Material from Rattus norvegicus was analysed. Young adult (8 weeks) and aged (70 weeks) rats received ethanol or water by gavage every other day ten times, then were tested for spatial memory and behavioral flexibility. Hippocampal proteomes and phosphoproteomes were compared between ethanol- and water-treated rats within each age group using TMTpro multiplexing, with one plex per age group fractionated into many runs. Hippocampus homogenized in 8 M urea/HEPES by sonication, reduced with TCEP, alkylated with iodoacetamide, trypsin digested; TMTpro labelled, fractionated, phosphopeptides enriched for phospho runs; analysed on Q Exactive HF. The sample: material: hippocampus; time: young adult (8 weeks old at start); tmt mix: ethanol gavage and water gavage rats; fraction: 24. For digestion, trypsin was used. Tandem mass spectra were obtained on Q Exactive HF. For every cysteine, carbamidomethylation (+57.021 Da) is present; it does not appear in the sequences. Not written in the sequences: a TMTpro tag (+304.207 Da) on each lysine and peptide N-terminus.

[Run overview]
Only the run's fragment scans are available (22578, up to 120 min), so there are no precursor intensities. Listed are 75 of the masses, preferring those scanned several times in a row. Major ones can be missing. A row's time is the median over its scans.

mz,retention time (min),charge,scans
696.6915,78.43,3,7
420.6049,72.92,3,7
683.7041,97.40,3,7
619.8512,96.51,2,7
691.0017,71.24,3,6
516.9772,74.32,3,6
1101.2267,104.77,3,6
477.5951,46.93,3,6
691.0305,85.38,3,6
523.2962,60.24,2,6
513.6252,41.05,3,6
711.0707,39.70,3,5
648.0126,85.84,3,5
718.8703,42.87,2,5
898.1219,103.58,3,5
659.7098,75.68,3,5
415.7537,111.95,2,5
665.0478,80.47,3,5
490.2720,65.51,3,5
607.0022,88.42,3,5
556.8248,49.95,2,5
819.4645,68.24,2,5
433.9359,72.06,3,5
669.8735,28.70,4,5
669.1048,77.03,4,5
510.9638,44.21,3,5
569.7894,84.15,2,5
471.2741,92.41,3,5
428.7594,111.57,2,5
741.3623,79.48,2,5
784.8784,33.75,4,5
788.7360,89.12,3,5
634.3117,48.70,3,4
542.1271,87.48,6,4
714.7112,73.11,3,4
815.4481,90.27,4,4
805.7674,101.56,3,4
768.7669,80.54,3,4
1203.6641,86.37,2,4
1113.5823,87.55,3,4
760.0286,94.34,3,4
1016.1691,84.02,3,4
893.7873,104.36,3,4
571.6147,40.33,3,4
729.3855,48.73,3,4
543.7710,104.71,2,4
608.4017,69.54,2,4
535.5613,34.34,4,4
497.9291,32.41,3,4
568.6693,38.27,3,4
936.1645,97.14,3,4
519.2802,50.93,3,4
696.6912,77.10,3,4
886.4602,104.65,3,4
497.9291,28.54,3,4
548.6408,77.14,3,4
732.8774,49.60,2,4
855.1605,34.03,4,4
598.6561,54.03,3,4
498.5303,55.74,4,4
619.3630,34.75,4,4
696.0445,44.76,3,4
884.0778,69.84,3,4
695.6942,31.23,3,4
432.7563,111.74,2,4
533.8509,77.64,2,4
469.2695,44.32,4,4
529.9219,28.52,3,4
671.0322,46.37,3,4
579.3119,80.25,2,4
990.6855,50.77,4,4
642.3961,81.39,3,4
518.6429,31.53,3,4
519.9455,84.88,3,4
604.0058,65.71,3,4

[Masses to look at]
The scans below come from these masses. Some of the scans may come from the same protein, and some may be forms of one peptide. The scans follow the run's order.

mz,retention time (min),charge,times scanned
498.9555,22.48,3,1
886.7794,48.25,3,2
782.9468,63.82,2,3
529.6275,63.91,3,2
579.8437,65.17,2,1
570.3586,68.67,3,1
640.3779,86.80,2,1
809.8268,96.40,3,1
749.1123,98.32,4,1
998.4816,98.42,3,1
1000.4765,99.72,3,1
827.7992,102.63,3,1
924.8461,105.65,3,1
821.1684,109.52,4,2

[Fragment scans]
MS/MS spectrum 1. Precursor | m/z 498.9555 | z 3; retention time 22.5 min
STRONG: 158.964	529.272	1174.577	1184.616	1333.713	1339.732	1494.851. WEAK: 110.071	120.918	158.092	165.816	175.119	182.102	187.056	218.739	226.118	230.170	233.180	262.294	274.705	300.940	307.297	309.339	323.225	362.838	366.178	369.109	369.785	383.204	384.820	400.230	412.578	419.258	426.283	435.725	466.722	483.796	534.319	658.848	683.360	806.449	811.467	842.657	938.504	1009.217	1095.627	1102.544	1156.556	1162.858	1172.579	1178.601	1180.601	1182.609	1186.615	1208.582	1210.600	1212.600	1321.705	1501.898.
Assignments:
- y1+, 175.119
- y3+, 400.230
- y4+, 529.272
- b1+, 419.258
- b2++, 426.283
- b3++, 483.796
- b4+, 1095.627
- y1-NH3+, 158.092
- y3-NH3+, 383.204
- precursor+, 1494.851
Ranked matches:
  NKDEPQR	98%
From: CD9 antigen (Cd9, P40241)

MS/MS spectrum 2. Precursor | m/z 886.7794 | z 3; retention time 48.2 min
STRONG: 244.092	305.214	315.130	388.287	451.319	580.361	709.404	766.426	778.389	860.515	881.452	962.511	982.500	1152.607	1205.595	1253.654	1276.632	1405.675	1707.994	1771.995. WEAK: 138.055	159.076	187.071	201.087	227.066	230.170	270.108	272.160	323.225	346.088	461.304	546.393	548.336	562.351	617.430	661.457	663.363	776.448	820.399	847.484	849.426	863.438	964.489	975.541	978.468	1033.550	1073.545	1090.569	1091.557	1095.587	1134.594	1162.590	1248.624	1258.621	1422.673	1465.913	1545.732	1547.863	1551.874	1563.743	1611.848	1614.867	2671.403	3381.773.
Assignments: -
Ranked matches: unidentified

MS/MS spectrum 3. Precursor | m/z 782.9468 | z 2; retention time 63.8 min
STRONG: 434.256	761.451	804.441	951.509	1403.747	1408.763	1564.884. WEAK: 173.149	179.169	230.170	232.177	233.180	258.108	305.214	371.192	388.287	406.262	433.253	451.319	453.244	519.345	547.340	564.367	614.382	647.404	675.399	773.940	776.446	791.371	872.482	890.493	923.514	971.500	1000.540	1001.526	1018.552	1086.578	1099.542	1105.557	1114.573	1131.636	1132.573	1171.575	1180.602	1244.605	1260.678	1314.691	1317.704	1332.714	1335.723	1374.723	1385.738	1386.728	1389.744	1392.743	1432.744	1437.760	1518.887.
Assignments:
- y1+, 451.319
- y2+, 614.382
- y3+, 761.451
- y4+, 890.493
- y5+, 1018.552
- y6+, 1131.636
- b1+, 434.256
- b2+, 547.340
- b3+, 675.399
- b4+, 804.441
- b5+, 951.509
- b6+, 1114.573
- y4-H2O+, 872.482
- y5-H2O+, 1000.540
- y5-NH3+, 1001.526
- a1+, 406.262
- a2+, 519.345
- a3+, 647.404
- a4+, 776.446
- a5+, 923.514
- a6+, 1086.578
- precursor-H2O++, 773.940
- precursor+, 1564.884
- LQE internal, 371.192
- cleaved tag, 305.214
Ranked matches:
  ELQEFYK	99%
From: CD9 antigen (Cd9, P40241)

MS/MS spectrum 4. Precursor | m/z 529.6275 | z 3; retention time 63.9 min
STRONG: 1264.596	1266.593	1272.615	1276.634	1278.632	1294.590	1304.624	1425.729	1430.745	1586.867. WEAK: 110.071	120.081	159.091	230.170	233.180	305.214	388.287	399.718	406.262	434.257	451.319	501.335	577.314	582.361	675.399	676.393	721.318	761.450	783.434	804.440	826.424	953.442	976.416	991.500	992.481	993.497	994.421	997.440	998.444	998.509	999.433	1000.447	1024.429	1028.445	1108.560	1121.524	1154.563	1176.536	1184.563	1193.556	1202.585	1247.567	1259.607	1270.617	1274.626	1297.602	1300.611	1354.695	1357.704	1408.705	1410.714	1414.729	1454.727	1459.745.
Assignments: -
Ranked matches: unidentified

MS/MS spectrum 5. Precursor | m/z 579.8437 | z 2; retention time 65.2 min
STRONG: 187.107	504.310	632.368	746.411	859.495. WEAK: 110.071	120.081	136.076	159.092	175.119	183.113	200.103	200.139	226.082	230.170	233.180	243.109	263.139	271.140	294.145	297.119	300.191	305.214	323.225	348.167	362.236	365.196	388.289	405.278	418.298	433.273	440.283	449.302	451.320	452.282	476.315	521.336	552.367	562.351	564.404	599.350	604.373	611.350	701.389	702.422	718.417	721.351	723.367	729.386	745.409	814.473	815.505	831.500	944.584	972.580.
Assignments:
- y2+, 187.107
- y3+, 300.191
- b1+, 362.236
- b2+, 433.273
- b3+, 504.310
- b4+, 632.368
- b5+, 746.411
- b6+, 859.495
- b7+, 972.580
- b5-NH3+, 729.386
- a2+, 405.278
- a3+, 476.315
- a4+, 604.373
- a5+, 718.417
- a6+, 831.500
- a7+, 944.584
- AQ internal, 200.103
- QN internal, 243.109
- AAQ internal, 271.140
- cleaved tag, 305.214
Ranked matches:
  GAAQNIIPA	99%
From: Glyceraldehyde-3-phosphate dehydrogenase (Gapdh, P04797)

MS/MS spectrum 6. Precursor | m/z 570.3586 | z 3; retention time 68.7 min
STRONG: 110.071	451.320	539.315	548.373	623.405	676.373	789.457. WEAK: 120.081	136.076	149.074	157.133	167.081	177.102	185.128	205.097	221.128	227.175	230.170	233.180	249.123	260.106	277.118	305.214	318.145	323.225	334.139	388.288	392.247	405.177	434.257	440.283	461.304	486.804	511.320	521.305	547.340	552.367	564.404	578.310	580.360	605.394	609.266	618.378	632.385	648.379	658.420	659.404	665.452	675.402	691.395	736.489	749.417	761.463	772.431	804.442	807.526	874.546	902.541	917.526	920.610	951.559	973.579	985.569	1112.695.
Assignments:
- y1+, 451.320
- y2+, 552.367
- y3+, 623.405
- y4+, 736.489
- y5+, 807.526
- y6+, 920.610
- b1+, 392.247
- b2+, 539.315
- b3+, 676.373
- b4+, 789.457
- b5+, 902.541
- b6+, 973.579
- y3-H2O+, 605.394
- b2-H2O+, 521.305
- a2+, 511.320
- a3+, 648.379
- a4+, 761.463
- a5+, 874.546
- LA-CO internal, 157.133
- LA internal, 185.128
- IL internal, 227.175
- immonium H, 110.071
- immonium F, 120.081
- cleaved tag, 305.214
Ranked matches:
  SFHILAIATK	99%
From: Nucleoporin SEH1 (rCG_46902, A6IXW2)

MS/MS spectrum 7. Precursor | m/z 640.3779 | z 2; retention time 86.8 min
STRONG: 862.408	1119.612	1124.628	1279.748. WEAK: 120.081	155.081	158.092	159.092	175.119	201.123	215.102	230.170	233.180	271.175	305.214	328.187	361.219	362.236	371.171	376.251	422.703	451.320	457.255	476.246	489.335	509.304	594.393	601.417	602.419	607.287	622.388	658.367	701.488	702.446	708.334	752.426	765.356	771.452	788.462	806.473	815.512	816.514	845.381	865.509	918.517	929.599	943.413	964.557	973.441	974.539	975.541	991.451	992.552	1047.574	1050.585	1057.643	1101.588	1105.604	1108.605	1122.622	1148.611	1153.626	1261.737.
Assignments:
- y1+, 175.119
- y5+, 658.367
- y6+, 771.452
- y7+, 918.517
- b1+, 362.236
- b2+, 509.304
- b3+, 622.388
- b5+, 806.473
- b6+, 992.552
- y1-NH3+, 158.092
- y2-NH3+, 271.175
- y3-NH3+, 457.255
- b5-H2O+, 788.462
- b6-H2O+, 974.539
- a3+, 594.393
- a6+, 964.557
- precursor+, 1279.748
- immonium F, 120.081
- immonium W, 159.092
- cleaved tag, 305.214
Ranked matches:
  GFLPSWLR	90%
From: Mitochondrial uncoupling protein 4 (Slc25a27, Q9EPH5)
Looks chimeric with: AILVDLEPGTMDSVR/3 at m/z 640.69, with y3+ 361.219, y4+ 476.246, b2+ 489.335, b3+ 602.419, y5+ 607.287, b4+ 701.488, y6+ 708.334, y7+ 765.356, b5+ 816.514, y8+ 862.408, b6+ 929.599, y9+ 991.451

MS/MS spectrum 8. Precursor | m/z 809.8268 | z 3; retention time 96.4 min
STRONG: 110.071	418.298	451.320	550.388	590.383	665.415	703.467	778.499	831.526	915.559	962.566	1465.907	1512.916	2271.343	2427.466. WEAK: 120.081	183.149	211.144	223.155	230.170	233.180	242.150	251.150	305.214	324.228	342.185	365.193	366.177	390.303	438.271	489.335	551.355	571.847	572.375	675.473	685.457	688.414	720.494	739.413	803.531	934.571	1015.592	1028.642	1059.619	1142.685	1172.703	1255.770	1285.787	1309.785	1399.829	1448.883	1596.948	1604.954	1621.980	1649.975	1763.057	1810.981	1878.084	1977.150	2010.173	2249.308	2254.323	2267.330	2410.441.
Assignments:
- y1+, 451.320
- y2+, 550.388
- y3+, 665.415
- y4+, 778.499
- y5+, 915.559
- y6+, 1028.642
- y7+, 1142.685
- y7++, 571.847
- y8+, 1255.770
- y10+, 1465.907
- y11+, 1596.948
- y15+, 2010.173
- b1+, 418.298
- b2+, 489.335
- b3+, 590.383
- b4+, 703.467
- b5+, 831.526
- b6+, 962.566
- b7+, 1059.619
- b8+, 1172.703
- b9+, 1285.787
- b10+, 1399.829
- b11+, 1512.916
- b12+, 1649.975
- b13+, 1763.057
- b14+, 1878.084
- b15+, 1977.150
- y10-NH3+, 1448.883
- b3-H2O+, 572.375
- b4-H2O+, 685.457
- a1+, 390.303
- a4+, 675.473
- a5+, 803.531
- a6+, 934.571
- a12+, 1621.980
- precursor+, 2427.466
- PL-CO internal, 183.149
- PL internal, 211.144
- LH-CO internal, 223.155
- LQ internal, 242.150
- LH internal, 251.150
- PLL internal, 324.228
- MPL internal, 342.185
- NLH internal, 365.193
- HLD internal, 366.177
- PLLN internal, 438.271
- PLLNL internal, 551.355
- PLLNLH internal, 688.414
- immonium H, 110.071
- cleaved tag, 305.214
Ranked matches:
  IATLQMPLLNLHLDVK	99%
From: COMM domain containing 8 (Commd8, B0K015)

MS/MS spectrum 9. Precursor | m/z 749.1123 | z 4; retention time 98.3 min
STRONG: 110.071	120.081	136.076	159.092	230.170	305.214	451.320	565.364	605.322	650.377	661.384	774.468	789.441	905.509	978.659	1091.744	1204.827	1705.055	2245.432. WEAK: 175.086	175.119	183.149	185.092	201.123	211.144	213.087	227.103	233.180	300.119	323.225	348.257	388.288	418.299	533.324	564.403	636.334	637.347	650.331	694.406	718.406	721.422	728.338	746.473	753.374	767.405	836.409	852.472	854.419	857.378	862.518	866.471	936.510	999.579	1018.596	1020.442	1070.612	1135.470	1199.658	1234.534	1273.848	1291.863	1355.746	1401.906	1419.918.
Assignments:
- y1+, 175.119
- y5+, 728.338
- y6+, 857.378
- y7+, 1020.442
- y8+, 1135.470
- y9+, 1234.534
- b3+, 605.322
- b4+, 718.406
- b5+, 789.441
- b6+, 936.510
- SPD internal, 300.119
- immonium F, 120.081
- immonium Y, 136.076
- immonium W, 159.092
- cleaved tag, 305.214
Ranked matches:
  GQDLAFPLSPDWQVDYESYTW(ox)R	35%
From: Elongation factor 1-gamma (Eef1g, Q68FR6), if the peptide is right

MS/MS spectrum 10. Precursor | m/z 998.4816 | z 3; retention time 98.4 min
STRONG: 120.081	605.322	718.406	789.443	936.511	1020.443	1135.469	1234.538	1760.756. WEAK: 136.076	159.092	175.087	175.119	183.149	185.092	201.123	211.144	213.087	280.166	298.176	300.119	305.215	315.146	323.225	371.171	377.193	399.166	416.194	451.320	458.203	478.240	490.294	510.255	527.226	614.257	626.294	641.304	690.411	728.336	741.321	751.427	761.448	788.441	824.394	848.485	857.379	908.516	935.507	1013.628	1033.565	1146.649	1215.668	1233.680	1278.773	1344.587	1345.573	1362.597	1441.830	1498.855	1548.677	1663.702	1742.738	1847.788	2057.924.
Assignments:
- y1+, 175.119
- y2+, 377.193
- y3+, 478.240
- y4+, 641.304
- y5+, 728.336
- y6+, 857.379
- y7+, 1020.443
- y8+, 1135.469
- y9+, 1234.538
- y10+, 1362.597
- y11+, 1548.677
- y12+, 1663.702
- y13+, 1760.756
- y14+, 1847.788
- y16+, 2057.924
- b2+, 490.294
- b3+, 605.322
- b4+, 718.406
- b5+, 789.443
- b6+, 936.511
- b7+, 1033.565
- b8+, 1146.649
- b9+, 1233.680
- y10-H2O+, 1344.587
- y10-NH3+, 1345.573
- y13-H2O+, 1742.738
- b9-H2O+, 1215.668
- a4+, 690.411
- a5+, 761.448
- a6+, 908.516
- PL-CO internal, 183.149
- SP internal, 185.092
- LS internal, 201.123
- PL internal, 211.144
- PD internal, 213.087
- PLS-H2O internal, 280.166
- PLS internal, 298.176
- SPD internal, 300.119
- WQ internal, 315.146
- PDW internal, 399.166
- PLSPD internal, 510.255
- PDWQ internal, 527.226
- PDWQV internal, 626.294
- PDWQVD internal, 741.321
- immonium F, 120.081
- immonium Y, 136.076
- immonium W, 159.092
- cleaved tag, 305.215
Ranked matches:
  GQDLAFPLSPDWQVDYESYTW(ox)R	90%
From: Elongation factor 1-gamma (Eef1g, Q68FR6)

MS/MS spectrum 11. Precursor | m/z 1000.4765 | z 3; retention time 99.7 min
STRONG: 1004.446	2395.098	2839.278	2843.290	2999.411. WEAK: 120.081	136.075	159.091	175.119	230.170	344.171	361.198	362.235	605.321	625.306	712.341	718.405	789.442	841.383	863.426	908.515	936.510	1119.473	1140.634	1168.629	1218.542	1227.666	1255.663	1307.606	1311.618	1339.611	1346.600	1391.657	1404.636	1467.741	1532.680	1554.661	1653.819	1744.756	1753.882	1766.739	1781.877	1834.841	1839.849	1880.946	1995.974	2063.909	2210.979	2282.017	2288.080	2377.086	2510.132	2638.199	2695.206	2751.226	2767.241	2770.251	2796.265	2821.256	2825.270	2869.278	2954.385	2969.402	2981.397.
Assignments: -
Ranked matches: none found

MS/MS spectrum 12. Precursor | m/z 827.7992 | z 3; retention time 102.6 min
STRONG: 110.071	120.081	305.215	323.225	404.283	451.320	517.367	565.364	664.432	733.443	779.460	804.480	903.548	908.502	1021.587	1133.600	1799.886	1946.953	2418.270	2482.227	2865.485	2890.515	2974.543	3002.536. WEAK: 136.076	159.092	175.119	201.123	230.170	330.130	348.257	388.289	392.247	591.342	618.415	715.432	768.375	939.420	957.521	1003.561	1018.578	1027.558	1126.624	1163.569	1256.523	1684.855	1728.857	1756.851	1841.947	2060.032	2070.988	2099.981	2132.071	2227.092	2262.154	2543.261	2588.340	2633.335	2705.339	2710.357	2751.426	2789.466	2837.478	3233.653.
Assignments: -
Ranked matches: no confident match

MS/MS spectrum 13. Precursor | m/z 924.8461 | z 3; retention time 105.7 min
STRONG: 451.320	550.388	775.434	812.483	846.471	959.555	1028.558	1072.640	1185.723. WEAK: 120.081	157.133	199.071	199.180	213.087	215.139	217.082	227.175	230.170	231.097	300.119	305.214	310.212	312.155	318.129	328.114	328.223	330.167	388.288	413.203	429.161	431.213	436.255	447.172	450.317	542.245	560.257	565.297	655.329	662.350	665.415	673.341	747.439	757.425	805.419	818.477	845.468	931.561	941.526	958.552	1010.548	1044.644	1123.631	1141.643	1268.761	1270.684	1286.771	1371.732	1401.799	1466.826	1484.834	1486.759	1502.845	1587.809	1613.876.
Assignments:
- y1+, 451.320
- y2+, 550.388
- y3+, 665.415
- y4+, 812.483
- y5+, 941.526
- y6+, 1028.558
- y7+, 1141.643
- y8+, 1270.684
- y9+, 1371.732
- y10+, 1486.759
- y11+, 1587.809
- b1+, 436.255
- b2+, 565.297
- b3+, 662.350
- b4+, 775.434
- b5+, 846.471
- b6+, 959.555
- b7+, 1072.640
- b8+, 1185.723
- b9+, 1286.771
- b10+, 1401.799
- b11+, 1502.845
- y6-H2O+, 1010.548
- y7-H2O+, 1123.631
- b4-H2O+, 757.425
- b9-H2O+, 1268.761
- b11-H2O+, 1484.834
- b12-H2O+, 1613.876
- a4+, 747.439
- a5+, 818.477
- a6+, 931.561
- a7+, 1044.644
- TD-H2O internal, 199.071
- II-CO internal, 199.180
- TE-H2O internal, 213.087
- IT internal, 215.139
- TD internal, 217.082
- II internal, 227.175
- TE internal, 231.097
- TDT-H2O internal, 300.119
- IIT-H2O internal, 310.212
- ITD-H2O internal, 312.155
- TDT internal, 318.129
- IIT internal, 328.223
- ITD internal, 330.167
- ITDT internal, 431.213
- TDTE internal, 447.172
- immonium F, 120.081
- cleaved tag, 305.214
Ranked matches:
  MEPIAIIITDTEISEFDVK	99%
From: A-kinase anchor protein 5 (Akap5, P24587)

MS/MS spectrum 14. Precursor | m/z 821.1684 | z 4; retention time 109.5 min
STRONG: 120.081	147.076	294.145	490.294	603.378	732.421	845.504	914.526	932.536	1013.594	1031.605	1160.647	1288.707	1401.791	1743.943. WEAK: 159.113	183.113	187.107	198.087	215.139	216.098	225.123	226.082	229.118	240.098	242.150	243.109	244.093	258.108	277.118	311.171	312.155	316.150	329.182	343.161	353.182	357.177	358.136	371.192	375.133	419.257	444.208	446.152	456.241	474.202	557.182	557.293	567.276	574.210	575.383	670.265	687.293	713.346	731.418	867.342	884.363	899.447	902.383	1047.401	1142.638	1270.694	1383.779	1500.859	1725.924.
Assignments:
- y1+, 147.076
- y2+, 294.145
- b1+, 419.257
- b2+, 490.294
- b3+, 603.378
- b4+, 732.421
- b5+, 845.504
- b6+, 932.536
- b7+, 1031.605
- b8+, 1160.647
- b9+, 1288.707
- b10+, 1401.791
- b11+, 1500.859
- b13+, 1743.943
- y2-NH3+, 277.118
- b6-H2O+, 914.526
- b7-H2O+, 1013.594
- b8-H2O+, 1142.638
- b9-H2O+, 1270.694
- b10-H2O+, 1383.779
- b13-H2O+, 1725.924
- a3+, 575.383
- SV-CO internal, 159.113
- SV internal, 187.107
- NT-H2O internal, 198.087
- TL internal, 215.139
- NT internal, 216.098
- NE-H2O internal, 226.082
- VE internal, 229.118
- EQ-H2O internal, 240.098
- QL internal, 242.150
- NQ internal, 243.109
- NE internal, 244.093
- EQ internal, 258.108
- INT-H2O internal, 311.171
- SVE internal, 316.150
- INT internal, 329.182
- VNE internal, 343.161
- EQL-H2O internal, 353.182
- VEQ internal, 357.177
- DNQ internal, 358.136
- EQL internal, 371.192
- NEM internal, 375.133
- SVEQ internal, 444.208
- SEDN internal, 446.152
- VNEM internal, 474.202
- immonium F, 120.081
Ranked matches:
  NAIELSVEQLVNEMVSEDNQINTLFQ	99%
From: A-kinase anchor protein 5 (Akap5, P24587)

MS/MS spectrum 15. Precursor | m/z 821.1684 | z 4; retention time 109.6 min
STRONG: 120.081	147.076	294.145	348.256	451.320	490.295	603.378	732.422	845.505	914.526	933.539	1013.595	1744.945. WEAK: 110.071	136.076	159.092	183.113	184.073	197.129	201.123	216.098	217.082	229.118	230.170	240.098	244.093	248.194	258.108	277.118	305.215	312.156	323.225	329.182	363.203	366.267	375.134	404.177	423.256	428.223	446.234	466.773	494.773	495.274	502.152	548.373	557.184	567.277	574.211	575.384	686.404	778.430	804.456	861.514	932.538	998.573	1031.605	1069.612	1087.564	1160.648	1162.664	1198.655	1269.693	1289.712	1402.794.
The same precursor as scan 14 and at about the same time. Shared peaks include that scan's b3+, b4+, b5+, b6+, b7+, b8+, y1+ and y2+.
Assignments:
- y1+, 147.076
- y2+, 294.145
- b2+, 490.295
- b3+, 603.378
- b4+, 732.422
- b5+, 845.505
- b6+, 932.538
- b7+, 1031.605
- b8+, 1160.648
- y2-NH3+, 277.118
- b6-H2O+, 914.526
- b7-H2O+, 1013.595
- a3+, 575.384
- LS-H2O internal, 183.113
- LS internal, 201.123
- NT internal, 216.098
- SE internal, 217.082
- VE internal, 229.118
- EQ-H2O internal, 240.098
- NE internal, 244.093
- EQ internal, 258.108
- INT internal, 329.182
- NEM internal, 375.134
- immonium F, 120.081
- cleaved tag, 305.215
Ranked matches:
  NAIELSVEQLVNEMVSEDNQINTLFQ	90%
From: A-kinase anchor protein 5 (Akap5, P24587)

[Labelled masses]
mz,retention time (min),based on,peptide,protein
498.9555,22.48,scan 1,NKDEPQR,Cd9
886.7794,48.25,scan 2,no label,-
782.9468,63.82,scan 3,ELQEFYK,Cd9
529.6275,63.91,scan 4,no label,-
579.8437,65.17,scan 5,GAAQNIIPA,Gapdh
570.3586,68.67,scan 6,SFHILAIATK,Nucleoporin SEH1 (A6IXW2)
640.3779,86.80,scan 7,GFLPSWLR,Slc25a27
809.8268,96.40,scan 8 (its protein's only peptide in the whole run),IATLQMPLLNLHLDVK,Commd8 (rests on one peptide)
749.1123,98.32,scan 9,GQDLAFPLSPDWQVDYESYTW(ox)R (only a guess),"Eef1g, if the peptide is right"
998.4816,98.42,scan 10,GQDLAFPLSPDWQVDYESYTW(ox)R,Eef1g
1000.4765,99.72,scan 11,no label,-
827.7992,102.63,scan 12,no label,-
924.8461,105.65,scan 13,MEPIAIIITDTEISEFDVK,Akap5
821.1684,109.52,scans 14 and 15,NAIELSVEQLVNEMVSEDNQINTLFQ,Akap5

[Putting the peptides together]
- Scans 1 and 3: 2 peptides of CD9 antigen (Cd9, P40241). These scans cover residues 118-124 and 132-138 of its 226 residues.
- Scans 13, 14 and 15: 2 peptides of A-kinase anchor protein 5 (Akap5, P24587). These scans cover residues 622-640 and 689-714 of its 714 residues.